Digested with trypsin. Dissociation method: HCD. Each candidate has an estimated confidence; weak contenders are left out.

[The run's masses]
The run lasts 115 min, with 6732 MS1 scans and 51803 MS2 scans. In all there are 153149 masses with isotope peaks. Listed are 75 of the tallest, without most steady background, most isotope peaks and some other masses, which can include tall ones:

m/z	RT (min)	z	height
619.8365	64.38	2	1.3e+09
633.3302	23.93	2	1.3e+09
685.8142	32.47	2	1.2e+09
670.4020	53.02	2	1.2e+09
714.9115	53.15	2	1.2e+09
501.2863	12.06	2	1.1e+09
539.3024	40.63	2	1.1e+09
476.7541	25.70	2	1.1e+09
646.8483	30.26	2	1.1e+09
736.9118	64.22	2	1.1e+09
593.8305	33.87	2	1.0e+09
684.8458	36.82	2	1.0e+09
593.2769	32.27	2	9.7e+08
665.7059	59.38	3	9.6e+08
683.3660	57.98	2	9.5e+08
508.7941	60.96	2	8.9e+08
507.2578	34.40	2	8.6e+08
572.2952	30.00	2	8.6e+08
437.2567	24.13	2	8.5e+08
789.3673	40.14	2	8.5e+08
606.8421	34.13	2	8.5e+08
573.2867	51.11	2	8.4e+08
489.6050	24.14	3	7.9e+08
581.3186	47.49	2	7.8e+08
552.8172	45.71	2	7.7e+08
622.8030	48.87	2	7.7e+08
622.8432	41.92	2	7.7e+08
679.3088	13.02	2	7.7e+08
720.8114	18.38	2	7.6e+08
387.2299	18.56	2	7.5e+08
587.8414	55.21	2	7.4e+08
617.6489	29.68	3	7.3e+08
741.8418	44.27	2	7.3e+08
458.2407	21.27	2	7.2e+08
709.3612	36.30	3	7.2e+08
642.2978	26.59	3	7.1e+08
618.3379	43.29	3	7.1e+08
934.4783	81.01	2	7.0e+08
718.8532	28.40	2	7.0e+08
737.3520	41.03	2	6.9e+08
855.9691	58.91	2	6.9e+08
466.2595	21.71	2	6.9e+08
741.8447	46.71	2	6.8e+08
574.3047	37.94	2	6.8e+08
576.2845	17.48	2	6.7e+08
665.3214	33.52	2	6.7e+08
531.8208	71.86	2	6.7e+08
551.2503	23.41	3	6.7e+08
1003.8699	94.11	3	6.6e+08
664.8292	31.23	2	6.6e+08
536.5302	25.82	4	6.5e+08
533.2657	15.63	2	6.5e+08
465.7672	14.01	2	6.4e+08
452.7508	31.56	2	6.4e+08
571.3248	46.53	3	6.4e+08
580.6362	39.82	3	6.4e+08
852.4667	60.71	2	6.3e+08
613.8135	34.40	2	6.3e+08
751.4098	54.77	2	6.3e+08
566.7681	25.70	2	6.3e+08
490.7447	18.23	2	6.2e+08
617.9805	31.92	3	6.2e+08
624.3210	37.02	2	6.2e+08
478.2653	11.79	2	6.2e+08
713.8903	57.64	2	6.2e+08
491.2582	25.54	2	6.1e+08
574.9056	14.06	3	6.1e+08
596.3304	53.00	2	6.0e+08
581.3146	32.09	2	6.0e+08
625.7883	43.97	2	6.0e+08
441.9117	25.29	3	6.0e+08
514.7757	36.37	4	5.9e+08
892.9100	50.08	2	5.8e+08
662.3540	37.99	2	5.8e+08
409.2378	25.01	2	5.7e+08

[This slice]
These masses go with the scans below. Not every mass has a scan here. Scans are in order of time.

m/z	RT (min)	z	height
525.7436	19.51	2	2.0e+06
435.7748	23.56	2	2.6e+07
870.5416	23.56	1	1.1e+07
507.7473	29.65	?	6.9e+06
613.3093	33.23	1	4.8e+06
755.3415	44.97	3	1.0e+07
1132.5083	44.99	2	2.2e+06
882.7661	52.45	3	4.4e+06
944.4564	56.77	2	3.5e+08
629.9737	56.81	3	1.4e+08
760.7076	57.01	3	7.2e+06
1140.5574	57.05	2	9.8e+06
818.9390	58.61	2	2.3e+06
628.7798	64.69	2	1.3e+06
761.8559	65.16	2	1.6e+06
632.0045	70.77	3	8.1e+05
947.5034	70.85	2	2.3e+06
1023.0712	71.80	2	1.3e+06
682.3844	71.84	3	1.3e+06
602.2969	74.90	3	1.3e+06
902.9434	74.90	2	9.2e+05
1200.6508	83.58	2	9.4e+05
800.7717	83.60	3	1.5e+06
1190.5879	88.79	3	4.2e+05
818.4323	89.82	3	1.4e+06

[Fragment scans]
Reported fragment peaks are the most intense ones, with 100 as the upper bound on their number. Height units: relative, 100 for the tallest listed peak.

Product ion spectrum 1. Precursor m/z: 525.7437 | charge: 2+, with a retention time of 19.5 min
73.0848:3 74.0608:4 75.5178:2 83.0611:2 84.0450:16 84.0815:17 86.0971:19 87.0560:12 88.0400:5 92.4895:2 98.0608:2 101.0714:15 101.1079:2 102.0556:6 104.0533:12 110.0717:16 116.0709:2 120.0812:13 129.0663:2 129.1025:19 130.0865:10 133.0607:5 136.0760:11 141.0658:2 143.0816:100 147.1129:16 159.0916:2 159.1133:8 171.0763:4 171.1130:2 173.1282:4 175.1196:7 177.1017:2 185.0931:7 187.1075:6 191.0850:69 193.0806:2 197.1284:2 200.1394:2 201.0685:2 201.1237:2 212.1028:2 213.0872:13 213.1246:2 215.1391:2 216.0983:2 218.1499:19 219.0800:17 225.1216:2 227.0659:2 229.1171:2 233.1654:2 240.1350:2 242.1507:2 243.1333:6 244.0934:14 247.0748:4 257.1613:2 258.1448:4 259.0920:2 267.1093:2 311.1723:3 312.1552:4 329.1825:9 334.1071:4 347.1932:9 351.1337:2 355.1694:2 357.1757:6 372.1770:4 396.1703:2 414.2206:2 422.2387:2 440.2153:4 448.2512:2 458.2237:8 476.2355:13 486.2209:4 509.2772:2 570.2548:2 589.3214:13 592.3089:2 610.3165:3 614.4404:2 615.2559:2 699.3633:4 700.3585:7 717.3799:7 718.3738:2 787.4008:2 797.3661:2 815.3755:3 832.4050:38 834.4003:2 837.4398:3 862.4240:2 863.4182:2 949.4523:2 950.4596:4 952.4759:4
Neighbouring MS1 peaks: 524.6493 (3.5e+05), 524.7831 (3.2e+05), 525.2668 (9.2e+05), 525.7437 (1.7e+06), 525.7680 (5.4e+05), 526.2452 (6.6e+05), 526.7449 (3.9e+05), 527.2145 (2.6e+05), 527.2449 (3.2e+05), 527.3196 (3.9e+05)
Peptide call: SMDQLEEAK (confident, 99%)
Peak assignments:
E-H2O immonium: 84.0450
K-NH3 immonium: 84.0815
L/I immonium: 86.0971
D immonium: 88.0400
Q immonium: 101.0714
K immonium: 101.1079
E immonium: 102.0556
M immonium: 104.0533
y1-H2O: 129.1025
y1-NH3: 130.0865
y1: 147.1129
a2: 191.0850
y2-H2O: 200.1394
b2-H2O: 201.0685
y2-NH3: 201.1237
y2: 218.1499
b2: 219.0800
y3-H2O: 329.1825
b3: 334.1071
y3: 347.1932
int(DQL): 357.1757
int(LEE): 372.1770
y4-H2O: 458.2237
y4: 476.2355
int(DQLE): 486.2209
y5: 589.3214
y6-H2O: 699.3633
y6-NH3: 700.3585
y6: 717.3799
y7-NH3: 815.3755
y7: 832.4050

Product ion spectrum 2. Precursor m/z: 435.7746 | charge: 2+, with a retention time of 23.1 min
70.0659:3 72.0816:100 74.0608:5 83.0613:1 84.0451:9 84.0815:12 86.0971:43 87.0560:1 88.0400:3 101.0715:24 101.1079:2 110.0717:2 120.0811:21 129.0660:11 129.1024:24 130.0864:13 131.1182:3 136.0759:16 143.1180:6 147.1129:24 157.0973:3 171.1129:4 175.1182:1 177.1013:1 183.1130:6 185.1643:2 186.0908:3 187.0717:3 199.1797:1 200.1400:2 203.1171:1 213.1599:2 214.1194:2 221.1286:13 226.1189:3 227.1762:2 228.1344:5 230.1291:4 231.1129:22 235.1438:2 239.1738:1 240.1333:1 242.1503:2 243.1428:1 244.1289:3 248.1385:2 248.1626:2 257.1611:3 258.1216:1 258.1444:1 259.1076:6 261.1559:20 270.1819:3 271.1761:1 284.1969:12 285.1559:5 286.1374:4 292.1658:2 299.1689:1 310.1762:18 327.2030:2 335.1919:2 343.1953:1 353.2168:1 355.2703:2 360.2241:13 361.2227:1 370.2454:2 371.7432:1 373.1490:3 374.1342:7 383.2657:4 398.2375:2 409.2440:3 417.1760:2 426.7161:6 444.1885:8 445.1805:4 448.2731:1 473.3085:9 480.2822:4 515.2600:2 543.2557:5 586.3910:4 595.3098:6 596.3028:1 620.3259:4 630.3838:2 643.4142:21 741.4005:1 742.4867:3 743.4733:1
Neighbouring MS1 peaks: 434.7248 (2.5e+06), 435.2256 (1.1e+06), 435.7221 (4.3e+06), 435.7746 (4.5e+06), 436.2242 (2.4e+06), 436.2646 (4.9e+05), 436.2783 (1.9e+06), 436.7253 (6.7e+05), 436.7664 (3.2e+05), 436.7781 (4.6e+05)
Peptide call: GAVGIIVNK (confident, 99%)
Peak assignments:
V immonium: 72.0816
K-NH3 immonium: 84.0815
L/I immonium: 86.0971
N immonium: 87.0560
a2: 101.0715
K immonium: 101.1079
b2: 129.0660
y1-H2O: 129.1024
y1-NH3: 130.0864
int(AV-CO): 143.1180
y1: 147.1129
int(VG): 157.0973
int(AV): 171.1129
int(IV-CO): 185.1643
int(II-CO): 199.1797
a3: 200.1400
int(IV): 213.1599
int(VN): 214.1194
int(II): 227.1762
b3: 228.1344
y2-NH3: 244.1289
a4: 257.1611
y2: 261.1559
int(VGI): 270.1819
int(GII): 284.1969
b4: 285.1559
int(IVN): 327.2030
y3-NH3: 343.1953
y3: 360.2241
a5: 370.2454
y7²⁺: 371.7432
int(VGII): 383.2657
b5: 398.2375
y4: 473.3085
y5: 586.3910
y6: 643.4142
y7: 742.4867

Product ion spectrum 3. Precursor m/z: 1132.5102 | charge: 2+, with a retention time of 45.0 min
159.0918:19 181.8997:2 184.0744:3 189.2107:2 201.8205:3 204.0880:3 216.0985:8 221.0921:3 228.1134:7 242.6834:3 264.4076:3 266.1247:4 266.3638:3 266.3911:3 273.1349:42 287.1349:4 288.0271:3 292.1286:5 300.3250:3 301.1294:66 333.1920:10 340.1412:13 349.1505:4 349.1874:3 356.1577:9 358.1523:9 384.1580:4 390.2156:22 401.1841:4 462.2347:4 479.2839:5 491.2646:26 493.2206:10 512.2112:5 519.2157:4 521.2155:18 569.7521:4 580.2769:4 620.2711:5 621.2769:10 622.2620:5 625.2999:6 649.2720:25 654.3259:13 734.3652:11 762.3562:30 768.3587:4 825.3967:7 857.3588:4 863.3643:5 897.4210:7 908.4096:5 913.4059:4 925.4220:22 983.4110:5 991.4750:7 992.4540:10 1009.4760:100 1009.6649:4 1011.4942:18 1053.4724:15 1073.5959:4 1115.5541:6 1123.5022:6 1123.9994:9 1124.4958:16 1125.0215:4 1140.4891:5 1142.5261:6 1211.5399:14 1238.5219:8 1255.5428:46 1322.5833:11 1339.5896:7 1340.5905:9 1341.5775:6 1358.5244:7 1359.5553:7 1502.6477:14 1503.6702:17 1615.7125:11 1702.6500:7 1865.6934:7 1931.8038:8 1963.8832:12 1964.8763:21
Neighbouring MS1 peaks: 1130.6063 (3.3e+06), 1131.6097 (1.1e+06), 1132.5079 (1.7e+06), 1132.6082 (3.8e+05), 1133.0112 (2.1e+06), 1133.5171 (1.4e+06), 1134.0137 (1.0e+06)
Peptide call: HYGYQLYQSDPSGNYTGWK (confident, 99%)
Peak assignments:
W immonium: 159.0918
int(QS): 216.0985
int(YG): 221.0921
a2: 273.1349
int(YQ): 292.1286
b2: 301.1294
y2: 333.1920
b3-H2O: 340.1412
int(GYQ): 349.1505
int(PSGN): 356.1577
b3: 358.1523
int(YGY): 384.1580
y3: 390.2156
int(GYQL): 462.2347
y4: 491.2646
a4: 493.2206
int(YGYQ): 512.2112
int(PSGNY): 519.2157
b4: 521.2155
int(PSGNYT): 620.2711
a5: 621.2769
b5: 649.2720
y5: 654.3259
a6: 734.3652
b6: 762.3562
y6: 768.3587
y7: 825.3967
a7: 897.4210
b7-NH3: 908.4096
b7: 925.4220
y9-H2O: 991.4750
y9-NH3: 992.4540
y9: 1009.4760
b8: 1053.4724
prec-H2O²⁺: 1123.5022
prec-NH3²⁺: 1123.9994
y10: 1124.4958
b9: 1140.4891
y11: 1211.5399
b10-NH3: 1238.5219
b10: 1255.5428
y12-NH3: 1322.5833
y12: 1339.5896
y12 isotope: 1340.5905
y13: 1502.6477
y14: 1615.7125
b17: 1931.8038
y17: 1963.8832
y17 isotope: 1964.8763

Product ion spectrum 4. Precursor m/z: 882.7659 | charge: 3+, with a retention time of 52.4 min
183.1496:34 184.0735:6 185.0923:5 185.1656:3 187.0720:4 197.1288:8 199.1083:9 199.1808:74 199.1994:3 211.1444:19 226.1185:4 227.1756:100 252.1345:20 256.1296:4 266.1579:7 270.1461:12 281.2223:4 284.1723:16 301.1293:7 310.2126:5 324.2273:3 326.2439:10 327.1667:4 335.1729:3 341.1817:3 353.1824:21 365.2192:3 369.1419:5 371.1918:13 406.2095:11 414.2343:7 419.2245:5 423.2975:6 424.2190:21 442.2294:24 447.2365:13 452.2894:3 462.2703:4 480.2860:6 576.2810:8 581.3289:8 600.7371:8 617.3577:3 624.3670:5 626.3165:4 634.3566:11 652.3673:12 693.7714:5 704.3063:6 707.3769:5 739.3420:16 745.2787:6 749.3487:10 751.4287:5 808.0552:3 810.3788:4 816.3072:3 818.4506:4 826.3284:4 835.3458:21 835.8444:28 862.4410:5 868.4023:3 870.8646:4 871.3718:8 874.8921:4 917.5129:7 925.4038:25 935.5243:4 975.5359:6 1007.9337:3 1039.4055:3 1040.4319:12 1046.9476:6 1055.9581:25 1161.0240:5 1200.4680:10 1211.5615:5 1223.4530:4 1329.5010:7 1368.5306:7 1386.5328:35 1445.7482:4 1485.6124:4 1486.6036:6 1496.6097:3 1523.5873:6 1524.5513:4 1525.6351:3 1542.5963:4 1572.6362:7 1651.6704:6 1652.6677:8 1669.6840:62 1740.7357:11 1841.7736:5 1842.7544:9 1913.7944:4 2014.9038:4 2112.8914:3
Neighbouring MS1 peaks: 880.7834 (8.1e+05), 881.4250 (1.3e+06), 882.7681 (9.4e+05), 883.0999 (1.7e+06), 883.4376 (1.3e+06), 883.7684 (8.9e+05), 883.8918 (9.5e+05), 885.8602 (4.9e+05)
Peptide call: IIVPLPTATAPSVGEC(cam)DGEYEYHK (confident, 99%)
Peak assignments:
int(PL-CO): 183.1496
int(PS): 185.0923
int(GE): 187.0720
int(VP): 197.1288
int(PT): 199.1083
a2: 199.1808
int(PL): 211.1444
b2: 227.1756
int(PTA-H2O): 252.1345
int(APS): 256.1296
int(PTA): 270.1461
y2: 284.1723
int(YH): 301.1293
int(IVP): 310.2126
b3: 326.2439
int(ATAP): 341.1817
int(PTAT): 371.1918
b4: 423.2975
int(PTATA): 442.2294
y3: 447.2365
int(PLPTA): 480.2860
y4: 576.2810
int(PLPTAT): 581.3289
y9²⁺: 600.7371
y11²⁺: 693.7714
y5: 739.3420
y14²⁺: 835.3458
y14²⁺ isotope: 835.8444
y15²⁺: 870.8646
y15²⁺ isotope: 871.3718
y7: 925.4038
y8: 1040.4319
y19-H2O²⁺: 1046.9476
y19²⁺: 1055.9581
y21²⁺: 1161.0240
y9: 1200.4680
y10: 1329.5010
y11-H2O: 1368.5306
y11: 1386.5328
y12: 1485.6124
y12 isotope: 1486.6036
y13: 1572.6362
y14-H2O: 1651.6704
y14-NH3: 1652.6677
y14: 1669.6840
y15: 1740.7357
y16: 1841.7736

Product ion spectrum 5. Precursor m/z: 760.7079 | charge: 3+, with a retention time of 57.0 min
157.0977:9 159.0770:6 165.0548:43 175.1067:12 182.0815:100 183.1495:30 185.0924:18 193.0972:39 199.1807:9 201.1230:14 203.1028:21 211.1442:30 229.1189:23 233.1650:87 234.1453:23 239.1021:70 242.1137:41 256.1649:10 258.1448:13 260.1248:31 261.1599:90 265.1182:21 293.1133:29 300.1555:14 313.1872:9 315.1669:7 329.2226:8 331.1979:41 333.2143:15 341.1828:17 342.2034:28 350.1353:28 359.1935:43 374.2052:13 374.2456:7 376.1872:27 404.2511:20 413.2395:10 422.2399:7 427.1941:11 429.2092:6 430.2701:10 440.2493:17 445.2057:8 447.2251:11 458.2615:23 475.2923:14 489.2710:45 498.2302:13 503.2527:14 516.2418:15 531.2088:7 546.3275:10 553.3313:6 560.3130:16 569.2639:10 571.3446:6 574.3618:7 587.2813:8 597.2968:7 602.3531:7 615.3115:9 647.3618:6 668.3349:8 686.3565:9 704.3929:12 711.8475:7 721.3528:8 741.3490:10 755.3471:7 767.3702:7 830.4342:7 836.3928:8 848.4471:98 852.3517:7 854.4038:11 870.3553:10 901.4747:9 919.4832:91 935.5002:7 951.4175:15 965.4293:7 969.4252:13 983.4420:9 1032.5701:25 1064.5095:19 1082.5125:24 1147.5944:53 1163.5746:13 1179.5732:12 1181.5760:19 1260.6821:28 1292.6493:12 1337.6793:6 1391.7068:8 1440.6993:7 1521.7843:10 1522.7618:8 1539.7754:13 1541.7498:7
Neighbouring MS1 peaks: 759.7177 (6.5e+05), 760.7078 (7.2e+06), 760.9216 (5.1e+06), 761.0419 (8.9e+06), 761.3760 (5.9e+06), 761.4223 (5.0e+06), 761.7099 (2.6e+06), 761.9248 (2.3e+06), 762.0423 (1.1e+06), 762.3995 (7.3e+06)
Peptide call: TTGVVLDSGDGVTHTVPIYEGY (confident, 99%)
Peak assignments:
a2: 175.1067
y1: 182.0815
b2-H2O: 185.0924
b2: 203.1028
y2: 239.1021
b3-H2O: 242.1137
int(GVV): 256.1649
int(TGV): 258.1448
b3: 260.1248
a4: 331.1979
b4-H2O: 341.1828
y3-H2O: 350.1353
b4: 359.1935
int(PIY): 374.2052
a5: 430.2701
b5-H2O: 440.2493
b5: 458.2615
int(PIYE): 503.2527
y4: 531.2088
b6-H2O: 553.3313
b6: 571.3446
y12²⁺: 668.3349
b15-H2O²⁺: 711.8475
y6: 741.3490
b9: 830.4342
y10: 1179.5732
b15: 1440.6993
b16: 1539.7754

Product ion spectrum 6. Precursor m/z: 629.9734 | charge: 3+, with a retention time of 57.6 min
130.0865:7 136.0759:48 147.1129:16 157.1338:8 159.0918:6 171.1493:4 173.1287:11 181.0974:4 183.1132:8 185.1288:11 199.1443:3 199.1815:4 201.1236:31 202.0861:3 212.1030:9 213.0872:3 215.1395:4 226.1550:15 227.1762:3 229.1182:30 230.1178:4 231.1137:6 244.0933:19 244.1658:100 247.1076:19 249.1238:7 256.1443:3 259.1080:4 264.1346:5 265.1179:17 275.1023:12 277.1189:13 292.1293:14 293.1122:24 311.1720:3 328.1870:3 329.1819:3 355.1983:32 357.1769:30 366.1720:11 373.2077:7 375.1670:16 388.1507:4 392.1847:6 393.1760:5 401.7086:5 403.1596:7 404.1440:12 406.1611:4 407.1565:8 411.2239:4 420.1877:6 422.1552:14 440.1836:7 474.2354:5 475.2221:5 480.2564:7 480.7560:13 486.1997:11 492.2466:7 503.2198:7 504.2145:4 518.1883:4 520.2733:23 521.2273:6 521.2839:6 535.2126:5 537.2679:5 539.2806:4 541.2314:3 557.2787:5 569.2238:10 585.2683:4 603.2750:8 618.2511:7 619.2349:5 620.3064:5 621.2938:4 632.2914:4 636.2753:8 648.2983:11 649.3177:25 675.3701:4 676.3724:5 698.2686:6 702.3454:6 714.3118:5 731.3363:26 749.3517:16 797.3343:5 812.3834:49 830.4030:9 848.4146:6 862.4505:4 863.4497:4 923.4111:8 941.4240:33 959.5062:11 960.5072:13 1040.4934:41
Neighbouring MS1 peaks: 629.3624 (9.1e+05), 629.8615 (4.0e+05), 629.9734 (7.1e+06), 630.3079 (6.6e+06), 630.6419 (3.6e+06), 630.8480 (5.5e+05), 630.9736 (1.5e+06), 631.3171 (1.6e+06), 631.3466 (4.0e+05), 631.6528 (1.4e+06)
Peptide call: LDQYQTVVEYEFEPK (confident, 99%)
Peak assignments:
y1-NH3: 130.0865
Y immonium: 136.0759
y1: 147.1129
int(VV-CO): 171.1493
int(VV): 199.1443
a2: 201.1236
y2-H2O: 226.1550
b2: 229.1182
int(DQ): 244.0933
y2: 244.1658
int(EF-CO): 249.1238
int(EF-H2O): 259.1080
int(QY-CO): 264.1346
int(EY-CO): 265.1179
int(EY-H2O): 275.1023
int(EF): 277.1189
int(QY): 292.1293
int(EY): 293.1122
int(VVE): 328.1870
a3: 329.1819
y3-H2O: 355.1983
b3: 357.1769
y3: 373.2077
int(YQT-H2O): 375.1670
int(EFE-H2O): 388.1507
int(VEY): 392.1847
int(YQT): 393.1760
int(EYE-H2O): 404.1440
int(EFE): 406.1611
int(DQY): 407.1565
int(QYQ): 420.1877
int(EYE): 422.1552
int(YEF): 440.1836
int(YQTV): 492.2466
y4: 520.2733
int(VEYE): 521.2273
int(DQYQ): 535.2126
int(EYEF): 569.2238
a5: 620.3064
y5-NH3: 632.2914
b5: 648.2983
y5: 649.3177
b6-H2O: 731.3363
b6: 749.3517
y6: 812.3834
y13²⁺: 830.4030
b7: 848.4146
y7-H2O: 923.4111
y7: 941.4240
y8: 1040.4934

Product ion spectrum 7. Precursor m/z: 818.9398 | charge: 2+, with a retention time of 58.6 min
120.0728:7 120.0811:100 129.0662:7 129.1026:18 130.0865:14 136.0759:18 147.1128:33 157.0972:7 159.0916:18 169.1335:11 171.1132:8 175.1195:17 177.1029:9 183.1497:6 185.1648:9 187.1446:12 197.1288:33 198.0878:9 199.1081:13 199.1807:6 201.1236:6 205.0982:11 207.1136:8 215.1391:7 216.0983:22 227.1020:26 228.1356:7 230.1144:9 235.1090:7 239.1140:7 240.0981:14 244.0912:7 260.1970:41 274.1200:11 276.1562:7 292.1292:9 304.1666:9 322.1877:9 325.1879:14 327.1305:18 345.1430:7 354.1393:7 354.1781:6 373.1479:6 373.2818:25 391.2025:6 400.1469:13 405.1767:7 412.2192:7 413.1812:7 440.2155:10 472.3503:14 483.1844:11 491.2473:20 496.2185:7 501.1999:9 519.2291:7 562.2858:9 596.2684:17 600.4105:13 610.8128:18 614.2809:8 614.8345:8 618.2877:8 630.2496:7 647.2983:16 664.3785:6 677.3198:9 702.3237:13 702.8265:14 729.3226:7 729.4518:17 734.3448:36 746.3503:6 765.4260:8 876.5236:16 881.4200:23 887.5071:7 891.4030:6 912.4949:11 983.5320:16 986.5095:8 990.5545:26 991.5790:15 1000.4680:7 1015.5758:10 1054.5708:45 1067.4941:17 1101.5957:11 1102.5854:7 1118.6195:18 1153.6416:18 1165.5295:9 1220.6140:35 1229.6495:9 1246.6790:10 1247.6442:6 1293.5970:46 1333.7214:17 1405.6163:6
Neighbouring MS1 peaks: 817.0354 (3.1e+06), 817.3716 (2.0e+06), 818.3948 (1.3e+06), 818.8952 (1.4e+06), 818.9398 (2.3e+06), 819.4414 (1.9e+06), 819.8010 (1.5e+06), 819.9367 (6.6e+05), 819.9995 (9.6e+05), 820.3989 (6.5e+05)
Peptide call: VGFSQQNFEQVILK (confident, 99%)
Peak assignments:
F immonium: 120.0811
a2: 129.1026
y1-NH3: 130.0865
y1: 147.1128
b2: 157.0972
y2: 260.1970
int(GFS-H2O): 274.1200
int(GFS): 292.1292
b3: 304.1666
y3: 373.2818
b4: 391.2025
int(FEQ): 405.1767
y4: 472.3503
y5: 600.4105
y10-H2O²⁺: 614.8345
y6: 729.4518
y7: 876.5236
b8-NH3: 891.4030
y8: 990.5545
y9-NH3: 1101.5957
y9: 1118.6195
b10: 1165.5295
y10-NH3: 1229.6495
y10: 1246.6790
y11: 1333.7214

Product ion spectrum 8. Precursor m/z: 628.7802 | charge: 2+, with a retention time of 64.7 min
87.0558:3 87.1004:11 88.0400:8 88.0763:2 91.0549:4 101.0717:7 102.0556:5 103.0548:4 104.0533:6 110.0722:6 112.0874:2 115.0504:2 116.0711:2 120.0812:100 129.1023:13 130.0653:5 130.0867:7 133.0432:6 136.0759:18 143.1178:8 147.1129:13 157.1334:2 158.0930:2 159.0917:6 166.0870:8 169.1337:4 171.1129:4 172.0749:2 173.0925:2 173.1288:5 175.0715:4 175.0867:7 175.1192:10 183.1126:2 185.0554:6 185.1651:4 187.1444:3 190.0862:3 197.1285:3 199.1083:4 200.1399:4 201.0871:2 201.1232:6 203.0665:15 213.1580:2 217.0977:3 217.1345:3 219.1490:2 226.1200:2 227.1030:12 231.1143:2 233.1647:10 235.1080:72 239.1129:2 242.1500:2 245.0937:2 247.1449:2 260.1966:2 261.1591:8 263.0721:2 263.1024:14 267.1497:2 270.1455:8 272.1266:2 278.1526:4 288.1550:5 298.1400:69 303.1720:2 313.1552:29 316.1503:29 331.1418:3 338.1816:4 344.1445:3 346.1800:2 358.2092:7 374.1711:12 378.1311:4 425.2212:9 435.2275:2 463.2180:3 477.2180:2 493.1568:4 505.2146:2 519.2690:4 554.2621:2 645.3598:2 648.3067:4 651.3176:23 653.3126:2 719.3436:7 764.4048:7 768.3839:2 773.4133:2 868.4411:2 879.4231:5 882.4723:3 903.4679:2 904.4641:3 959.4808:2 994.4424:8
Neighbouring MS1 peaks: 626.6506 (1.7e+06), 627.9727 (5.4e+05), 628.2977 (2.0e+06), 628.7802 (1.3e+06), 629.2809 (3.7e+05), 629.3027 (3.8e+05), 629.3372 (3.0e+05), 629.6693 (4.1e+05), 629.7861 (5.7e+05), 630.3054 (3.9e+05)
Peptide call: DFDDLPEFMK (confident, 99%)
Peak assignments:
a1: 88.0400
E immonium: 102.0556
M immonium: 104.0533
F immonium: 120.0812
y1-H2O: 129.1023
y1-NH3: 130.0867
y1: 147.1129
a2: 235.1080
b2-H2O: 245.0937
b2: 263.1024
y2: 278.1526
int(DDL): 344.1445
int(PEF): 374.1711
b3: 378.1311
y3: 425.2212
b4: 493.1568
int(PEFM): 505.2146
y4: 554.2621
y5: 651.3176
y6: 764.4048
y7: 879.4231
y8: 994.4424

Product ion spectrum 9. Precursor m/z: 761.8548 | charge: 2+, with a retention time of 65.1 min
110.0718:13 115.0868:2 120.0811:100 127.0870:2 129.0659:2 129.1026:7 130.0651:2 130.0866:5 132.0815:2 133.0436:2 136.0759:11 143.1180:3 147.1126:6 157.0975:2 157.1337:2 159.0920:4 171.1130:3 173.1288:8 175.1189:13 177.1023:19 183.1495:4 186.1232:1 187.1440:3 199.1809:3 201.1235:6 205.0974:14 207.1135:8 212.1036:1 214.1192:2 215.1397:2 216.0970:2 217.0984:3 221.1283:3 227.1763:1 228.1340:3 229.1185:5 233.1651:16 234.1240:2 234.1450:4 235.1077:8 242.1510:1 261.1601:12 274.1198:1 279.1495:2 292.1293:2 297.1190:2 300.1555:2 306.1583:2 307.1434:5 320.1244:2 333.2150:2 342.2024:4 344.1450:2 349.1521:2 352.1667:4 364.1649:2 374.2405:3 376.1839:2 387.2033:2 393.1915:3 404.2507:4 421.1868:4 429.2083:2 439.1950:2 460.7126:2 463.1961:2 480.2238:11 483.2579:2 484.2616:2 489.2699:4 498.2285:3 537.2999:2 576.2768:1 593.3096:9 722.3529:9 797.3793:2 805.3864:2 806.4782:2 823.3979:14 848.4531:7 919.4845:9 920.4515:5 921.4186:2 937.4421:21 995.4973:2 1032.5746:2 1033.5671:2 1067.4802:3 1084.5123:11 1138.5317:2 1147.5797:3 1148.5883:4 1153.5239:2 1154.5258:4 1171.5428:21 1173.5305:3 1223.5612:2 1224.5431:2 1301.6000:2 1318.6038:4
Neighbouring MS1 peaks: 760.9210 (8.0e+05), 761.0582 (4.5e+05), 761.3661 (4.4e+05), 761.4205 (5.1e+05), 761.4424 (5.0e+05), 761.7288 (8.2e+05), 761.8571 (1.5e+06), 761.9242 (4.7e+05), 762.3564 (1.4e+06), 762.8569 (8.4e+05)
Peptide call: GFFSFNTEISSMR (confident, 99%)
Peak assignments:
F immonium: 120.0811
int(IS-CO): 173.1288
y1: 175.1189
a2: 177.1023
int(IS): 201.1235
b2: 205.0974
int(FS-CO): 207.1135
int(NT): 216.0970
int(FS-H2O): 217.0984
int(FS): 235.1077
y2: 306.1583
int(SFN): 349.1521
b3: 352.1667
y3: 393.1915
b4-H2O: 421.1868
b4: 439.1950
y8-NH3²⁺: 460.7126
y4-NH3: 463.1961
y4: 480.2238
y5-NH3: 576.2768
y5: 593.3096
y6: 722.3529
y7-H2O: 805.3864
y7: 823.3979
y8: 937.4421
y9-NH3: 1067.4802
y9: 1084.5123
y10-H2O: 1153.5239
y10-NH3: 1154.5258
y10: 1171.5428
y11: 1318.6038
Probably mixed in: FLIDLASGGTAAAVSK (2+, m/z 760.92): y1 147.1126, y2 234.1450, b2 261.1601, y3 333.2150, y4 404.2507, b4 489.2699, y10 848.4531, y11 919.4845, y12 1032.5746

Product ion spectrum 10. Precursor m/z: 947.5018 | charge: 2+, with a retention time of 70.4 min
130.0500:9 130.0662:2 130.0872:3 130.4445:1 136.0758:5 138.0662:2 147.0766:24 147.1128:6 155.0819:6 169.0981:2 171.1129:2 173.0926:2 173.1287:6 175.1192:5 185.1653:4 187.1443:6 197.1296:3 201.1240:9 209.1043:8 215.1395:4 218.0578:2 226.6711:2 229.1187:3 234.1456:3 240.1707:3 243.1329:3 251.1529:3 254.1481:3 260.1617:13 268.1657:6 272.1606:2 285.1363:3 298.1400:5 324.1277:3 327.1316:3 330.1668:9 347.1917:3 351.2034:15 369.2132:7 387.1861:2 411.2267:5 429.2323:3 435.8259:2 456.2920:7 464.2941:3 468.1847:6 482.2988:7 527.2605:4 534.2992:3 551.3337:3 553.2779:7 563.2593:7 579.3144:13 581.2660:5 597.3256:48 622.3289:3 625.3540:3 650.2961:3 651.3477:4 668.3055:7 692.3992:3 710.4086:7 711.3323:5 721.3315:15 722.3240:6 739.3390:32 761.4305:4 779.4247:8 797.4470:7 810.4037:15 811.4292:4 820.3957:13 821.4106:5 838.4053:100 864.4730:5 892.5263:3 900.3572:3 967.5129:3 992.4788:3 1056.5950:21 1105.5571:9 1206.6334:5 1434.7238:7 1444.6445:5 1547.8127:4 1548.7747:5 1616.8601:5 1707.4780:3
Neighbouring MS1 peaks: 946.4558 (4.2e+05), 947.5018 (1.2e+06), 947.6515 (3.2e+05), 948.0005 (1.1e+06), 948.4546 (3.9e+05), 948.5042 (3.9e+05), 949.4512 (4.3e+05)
Peptide call: HADGSISAVPGLTLDISLQ (confident, 99%)
Peak assignments:
y1-NH3: 130.0500
y1: 147.0766
int(PG): 155.0819
int(AV): 171.1129
int(SI-CO): 173.1287
int(LT-CO): 187.1443
int(VP): 197.1296
int(SI): 201.1240
b2: 209.1043
int(LT): 215.1395
int(LD): 229.1187
y2-NH3: 243.1329
int(VPG): 254.1481
y2: 260.1617
int(AVP): 268.1657
int(ISA): 272.1606
b3: 324.1277
y3-NH3: 330.1668
y3: 347.1917
int(PGLT): 369.2132
int(LDIS): 429.2323
b5: 468.1847
int(PGLTL): 482.2988
b12²⁺: 553.2779
b6-H2O: 563.2593
b6: 581.2660
int(PGLTLD): 597.3256
b7-H2O: 650.2961
b14-H2O²⁺: 651.3477
b7: 668.3055
b8-H2O: 721.3315
b8: 739.3390
b9-H2O: 820.3957
b9: 838.4053
b11: 992.4788
y10: 1056.5950
b12: 1105.5571
b13: 1206.6334
b15: 1434.7238
b16: 1547.8127
b17-H2O: 1616.8601

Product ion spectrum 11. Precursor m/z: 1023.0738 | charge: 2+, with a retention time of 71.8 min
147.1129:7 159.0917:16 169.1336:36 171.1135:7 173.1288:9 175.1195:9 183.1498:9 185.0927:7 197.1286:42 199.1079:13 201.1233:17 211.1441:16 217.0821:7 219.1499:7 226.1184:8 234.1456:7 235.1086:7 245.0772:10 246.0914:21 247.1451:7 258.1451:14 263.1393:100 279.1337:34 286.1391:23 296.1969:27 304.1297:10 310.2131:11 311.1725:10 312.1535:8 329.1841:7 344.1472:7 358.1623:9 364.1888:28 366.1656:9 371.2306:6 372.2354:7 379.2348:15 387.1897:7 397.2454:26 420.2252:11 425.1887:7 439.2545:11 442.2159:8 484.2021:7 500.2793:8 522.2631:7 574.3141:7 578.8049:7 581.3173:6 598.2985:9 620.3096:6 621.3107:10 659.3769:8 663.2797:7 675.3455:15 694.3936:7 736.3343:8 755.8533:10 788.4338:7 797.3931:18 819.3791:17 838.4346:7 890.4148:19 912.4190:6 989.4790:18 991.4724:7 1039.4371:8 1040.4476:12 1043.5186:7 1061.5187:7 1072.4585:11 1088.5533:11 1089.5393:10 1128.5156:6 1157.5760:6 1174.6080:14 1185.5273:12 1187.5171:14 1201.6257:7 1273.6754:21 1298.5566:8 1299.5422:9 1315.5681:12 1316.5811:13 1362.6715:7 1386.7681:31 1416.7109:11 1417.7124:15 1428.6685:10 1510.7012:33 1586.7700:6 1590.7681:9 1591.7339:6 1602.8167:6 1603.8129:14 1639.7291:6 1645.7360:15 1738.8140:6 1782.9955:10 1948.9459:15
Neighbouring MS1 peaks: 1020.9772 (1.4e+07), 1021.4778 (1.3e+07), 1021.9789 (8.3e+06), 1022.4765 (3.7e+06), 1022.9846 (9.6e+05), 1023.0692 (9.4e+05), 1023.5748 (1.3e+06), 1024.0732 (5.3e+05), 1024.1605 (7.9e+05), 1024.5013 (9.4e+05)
Peptide call: VFEGNKPTTSIVLPVVTPF (probable, 90%)
Peak assignments:
a2: 219.1499
b2: 247.1451
y2: 263.1393
int(PVV): 296.1969
int(VLP): 310.2131
y3: 364.1888
int(PTTS): 387.1897
int(PVVT): 397.2454
b10-H2O²⁺: 522.2631
b11-H2O²⁺: 578.8049
y6: 659.3769
b6: 675.3455
b10-H2O: 1043.5186
b10: 1061.5187
b11-NH3: 1157.5760
b11: 1174.6080
b12: 1273.6754
b13: 1386.7681
b17: 1782.9955

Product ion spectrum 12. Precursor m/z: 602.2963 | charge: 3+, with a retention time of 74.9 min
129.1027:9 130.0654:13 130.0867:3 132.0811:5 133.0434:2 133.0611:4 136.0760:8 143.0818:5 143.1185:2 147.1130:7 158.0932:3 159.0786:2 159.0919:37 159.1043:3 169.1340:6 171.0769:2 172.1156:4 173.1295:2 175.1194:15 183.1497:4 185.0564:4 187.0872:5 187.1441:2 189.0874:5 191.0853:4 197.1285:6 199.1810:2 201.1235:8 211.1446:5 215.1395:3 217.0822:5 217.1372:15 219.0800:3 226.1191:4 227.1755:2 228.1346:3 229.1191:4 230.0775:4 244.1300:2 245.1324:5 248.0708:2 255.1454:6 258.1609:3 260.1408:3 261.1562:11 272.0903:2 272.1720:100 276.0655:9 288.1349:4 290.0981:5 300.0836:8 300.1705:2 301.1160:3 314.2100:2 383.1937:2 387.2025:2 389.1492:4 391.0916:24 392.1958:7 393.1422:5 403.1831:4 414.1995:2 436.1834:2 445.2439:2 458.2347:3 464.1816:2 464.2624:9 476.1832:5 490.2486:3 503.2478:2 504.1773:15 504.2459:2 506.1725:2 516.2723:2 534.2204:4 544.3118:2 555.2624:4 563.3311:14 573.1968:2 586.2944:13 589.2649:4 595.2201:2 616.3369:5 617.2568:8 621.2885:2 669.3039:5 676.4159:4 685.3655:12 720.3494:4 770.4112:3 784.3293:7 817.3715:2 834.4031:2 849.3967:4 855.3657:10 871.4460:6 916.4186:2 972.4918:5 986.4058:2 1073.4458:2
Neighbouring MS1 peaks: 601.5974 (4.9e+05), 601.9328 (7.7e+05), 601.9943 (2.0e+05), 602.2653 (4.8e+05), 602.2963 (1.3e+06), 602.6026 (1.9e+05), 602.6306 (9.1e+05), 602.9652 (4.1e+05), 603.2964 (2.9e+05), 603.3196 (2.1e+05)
Peptide call: MLSSDLWTWVQADPR (confident, 99%)
Peak assignments:
y1-NH3: 158.0932
W immonium: 159.0919
y1: 175.1194
a2: 217.1372
b2: 245.1324
y2-NH3: 255.1454
int(SSD-H2O): 272.0903
y2: 272.1720
int(SSD): 290.0981
y3: 387.2025
int(LSSD): 403.1831
int(VQAD): 414.1995
y4: 458.2347
b5: 534.2204
y5: 586.2944
y6: 685.3655
y7: 871.4460
b8-H2O: 916.4186
y8: 972.4918
Probably mixed in: DC(cam)DILLSMADNYMNK (3+, m/z 601.60): y1 147.1130, y2 261.1562, b2 276.0655, b3 391.0916, y3 392.1958, b4 504.1773, y4 555.2624, b5 617.2568, y5 669.3039, y6 784.3293, y7 855.3657, y8 986.4058, y9 1073.4458

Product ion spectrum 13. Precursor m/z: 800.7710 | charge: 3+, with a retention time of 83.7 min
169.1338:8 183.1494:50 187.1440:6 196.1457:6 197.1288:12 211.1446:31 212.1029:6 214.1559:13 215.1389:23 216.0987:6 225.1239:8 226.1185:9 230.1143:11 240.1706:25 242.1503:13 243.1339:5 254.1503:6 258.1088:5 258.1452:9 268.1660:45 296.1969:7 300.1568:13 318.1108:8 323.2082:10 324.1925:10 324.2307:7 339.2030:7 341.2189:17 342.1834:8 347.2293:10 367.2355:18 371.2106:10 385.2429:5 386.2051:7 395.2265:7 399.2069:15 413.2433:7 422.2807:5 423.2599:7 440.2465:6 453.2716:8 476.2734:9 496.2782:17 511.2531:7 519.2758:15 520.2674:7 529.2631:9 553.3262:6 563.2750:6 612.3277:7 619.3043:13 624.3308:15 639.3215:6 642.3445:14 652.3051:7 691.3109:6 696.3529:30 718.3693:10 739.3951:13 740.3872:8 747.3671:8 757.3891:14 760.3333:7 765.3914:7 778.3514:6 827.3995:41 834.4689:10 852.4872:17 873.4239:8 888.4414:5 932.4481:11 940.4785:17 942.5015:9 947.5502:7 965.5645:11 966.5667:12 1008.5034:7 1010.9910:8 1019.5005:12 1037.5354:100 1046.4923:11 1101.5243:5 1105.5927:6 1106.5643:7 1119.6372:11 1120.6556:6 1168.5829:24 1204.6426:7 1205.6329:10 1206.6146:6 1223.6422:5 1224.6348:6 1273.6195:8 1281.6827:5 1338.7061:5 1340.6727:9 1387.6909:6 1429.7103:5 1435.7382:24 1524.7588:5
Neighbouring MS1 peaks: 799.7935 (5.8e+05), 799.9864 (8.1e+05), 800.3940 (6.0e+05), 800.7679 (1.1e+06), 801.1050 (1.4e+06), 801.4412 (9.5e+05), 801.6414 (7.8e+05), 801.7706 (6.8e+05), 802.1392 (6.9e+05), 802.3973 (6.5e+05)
Peptide call: EIGITQPIIPGIMPIMGYESIK (confident, 99%)
Peak assignments:
a2: 215.1389
b2-H2O: 225.1239
b2: 243.1339
int(IPG): 268.1660
b3: 300.1568
int(PII): 324.2307
int(QPI): 339.2030
int(IMP): 342.1834
y3: 347.2293
a4: 385.2429
b4-H2O: 395.2265
int(PGIM): 399.2069
b4: 413.2433
y4: 476.2734
b5-H2O: 496.2782
y9²⁺: 519.2758
b6-H2O: 624.3308
b6: 642.3445
int(PIMGYE): 691.3109
y6: 696.3529
y13²⁺: 718.3693
b7: 739.3951
y7: 827.3995
b8-H2O: 834.4689
b8: 852.4872
y8: 940.4785
b9-H2O: 947.5502
b9: 965.5645
b9 isotope: 966.5667
y9: 1037.5354
b11: 1119.6372
y10: 1168.5829
y11: 1281.6827
y12: 1338.7061
y13: 1435.7382

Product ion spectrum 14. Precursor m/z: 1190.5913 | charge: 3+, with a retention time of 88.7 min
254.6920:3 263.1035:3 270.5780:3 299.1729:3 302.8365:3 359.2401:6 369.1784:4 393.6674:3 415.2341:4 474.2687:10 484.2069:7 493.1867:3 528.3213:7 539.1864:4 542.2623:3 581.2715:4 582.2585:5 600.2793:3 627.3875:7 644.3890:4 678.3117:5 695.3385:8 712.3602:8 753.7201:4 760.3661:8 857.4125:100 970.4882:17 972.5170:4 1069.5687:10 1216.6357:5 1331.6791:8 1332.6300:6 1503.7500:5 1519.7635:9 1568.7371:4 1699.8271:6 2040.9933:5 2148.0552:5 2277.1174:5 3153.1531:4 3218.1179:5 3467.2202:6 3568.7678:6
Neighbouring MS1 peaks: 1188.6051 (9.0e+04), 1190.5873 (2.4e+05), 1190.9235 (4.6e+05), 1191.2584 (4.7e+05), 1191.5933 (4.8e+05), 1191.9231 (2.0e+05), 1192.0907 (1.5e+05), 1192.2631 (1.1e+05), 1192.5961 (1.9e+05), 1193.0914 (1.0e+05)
Peptide call: no reliable match

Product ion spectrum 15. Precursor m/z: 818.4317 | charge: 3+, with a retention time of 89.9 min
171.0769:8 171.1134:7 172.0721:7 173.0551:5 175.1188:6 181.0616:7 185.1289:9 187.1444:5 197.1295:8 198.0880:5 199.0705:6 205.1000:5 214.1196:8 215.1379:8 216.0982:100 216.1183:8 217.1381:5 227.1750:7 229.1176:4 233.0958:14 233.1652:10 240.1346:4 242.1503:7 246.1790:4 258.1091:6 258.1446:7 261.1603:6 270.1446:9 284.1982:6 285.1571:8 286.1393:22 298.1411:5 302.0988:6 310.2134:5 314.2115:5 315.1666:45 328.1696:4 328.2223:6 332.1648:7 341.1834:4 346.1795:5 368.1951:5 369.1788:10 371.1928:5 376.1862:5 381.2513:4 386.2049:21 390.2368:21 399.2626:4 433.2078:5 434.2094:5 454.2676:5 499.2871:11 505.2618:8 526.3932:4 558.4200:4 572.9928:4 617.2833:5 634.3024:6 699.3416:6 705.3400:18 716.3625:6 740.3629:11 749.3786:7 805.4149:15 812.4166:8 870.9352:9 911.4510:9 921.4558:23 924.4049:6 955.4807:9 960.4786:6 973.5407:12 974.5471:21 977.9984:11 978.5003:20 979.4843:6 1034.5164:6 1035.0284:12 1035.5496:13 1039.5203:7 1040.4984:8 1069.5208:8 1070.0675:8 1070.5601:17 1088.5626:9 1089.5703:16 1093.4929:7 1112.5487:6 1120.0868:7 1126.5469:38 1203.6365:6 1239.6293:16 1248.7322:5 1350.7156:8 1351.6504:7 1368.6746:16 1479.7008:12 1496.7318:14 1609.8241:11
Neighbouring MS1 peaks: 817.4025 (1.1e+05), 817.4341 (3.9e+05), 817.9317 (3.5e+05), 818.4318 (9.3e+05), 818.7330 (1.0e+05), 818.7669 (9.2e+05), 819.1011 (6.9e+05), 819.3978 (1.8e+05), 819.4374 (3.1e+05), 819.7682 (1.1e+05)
Peptide call: TNVALLTMLQEIGNHLAEDGSVK (confident, 99%)
Peak assignments:
int(VA): 171.1134
int(GN): 172.0721
int(DG): 173.0551
int(AL): 185.1289
int(LT-CO): 187.1444
int(LT-H2O): 197.1295
b2-H2O: 198.0880
b2-NH3: 199.0705
int(TM-CO): 205.1000
int(NV): 214.1196
int(LT): 215.1379
b2: 216.0982
int(LL): 227.1750
int(TM): 233.0958
int(LQ): 242.1503
y2: 246.1790
int(QE): 258.1091
int(VAL): 284.1982
int(NVA): 285.1571
b3-NH3: 298.1411
int(EDG): 302.0988
int(LLT-H2O): 310.2134
b3: 315.1666
int(LTM-H2O): 328.1696
int(LLT): 328.2223
int(LTM): 346.1795
b4-H2O: 368.1951
b4-NH3: 369.1788
int(LQE): 371.1928
b4: 386.2049
y4: 390.2368
int(ALLT): 399.2626
b5: 499.2871
y5: 505.2618
y6-NH3: 617.2833
y6: 634.3024
y7: 705.3400
y14-NH3²⁺: 740.3629
y15²⁺: 805.4149
prec-H2O³⁺: 812.4166
y16²⁺: 870.9352
y17²⁺: 921.4558
y9: 955.4807
y18²⁺: 977.9984
y18²⁺ isotope: 978.5003
y10: 1069.5208
y20²⁺: 1070.0675
y20²⁺ isotope: 1070.5601
y11: 1126.5469
y12: 1239.6293
y13-NH3: 1351.6504
y13: 1368.6746
y14-NH3: 1479.7008
y14: 1496.7318
y15: 1609.8241

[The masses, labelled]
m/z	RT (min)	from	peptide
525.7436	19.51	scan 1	SMDQLEEAK
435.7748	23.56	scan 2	GAVGIIVNK
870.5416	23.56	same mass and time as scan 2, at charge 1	GAVGIIVNK
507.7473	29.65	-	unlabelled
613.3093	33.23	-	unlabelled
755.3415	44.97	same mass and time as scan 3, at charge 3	HYGYQLYQSDPSGNYTGWK
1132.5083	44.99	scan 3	HYGYQLYQSDPSGNYTGWK
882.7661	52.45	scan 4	IIVPLPTATAPSVGEC(cam)DGEYEYHK
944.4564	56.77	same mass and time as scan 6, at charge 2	LDQYQTVVEYEFEPK
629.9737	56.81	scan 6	LDQYQTVVEYEFEPK
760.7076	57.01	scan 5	TTGVVLDSGDGVTHTVPIYEGY
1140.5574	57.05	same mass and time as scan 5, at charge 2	TTGVVLDSGDGVTHTVPIYEGY
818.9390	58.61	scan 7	VGFSQQNFEQVILK
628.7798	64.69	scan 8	DFDDLPEFMK
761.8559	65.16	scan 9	GFFSFNTEISSMR
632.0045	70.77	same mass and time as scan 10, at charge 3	HADGSISAVPGLTLDISLQ
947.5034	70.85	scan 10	HADGSISAVPGLTLDISLQ
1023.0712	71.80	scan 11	VFEGNKPTTSIVLPVVTPF
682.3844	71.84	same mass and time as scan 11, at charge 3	VFEGNKPTTSIVLPVVTPF
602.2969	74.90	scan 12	MLSSDLWTWVQADPR
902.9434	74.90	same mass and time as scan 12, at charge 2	MLSSDLWTWVQADPR
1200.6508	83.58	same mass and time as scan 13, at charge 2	EIGITQPIIPGIMPIMGYESIK
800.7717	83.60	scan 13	EIGITQPIIPGIMPIMGYESIK
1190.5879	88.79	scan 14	unlabelled
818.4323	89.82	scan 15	TNVALLTMLQEIGNHLAEDGSVK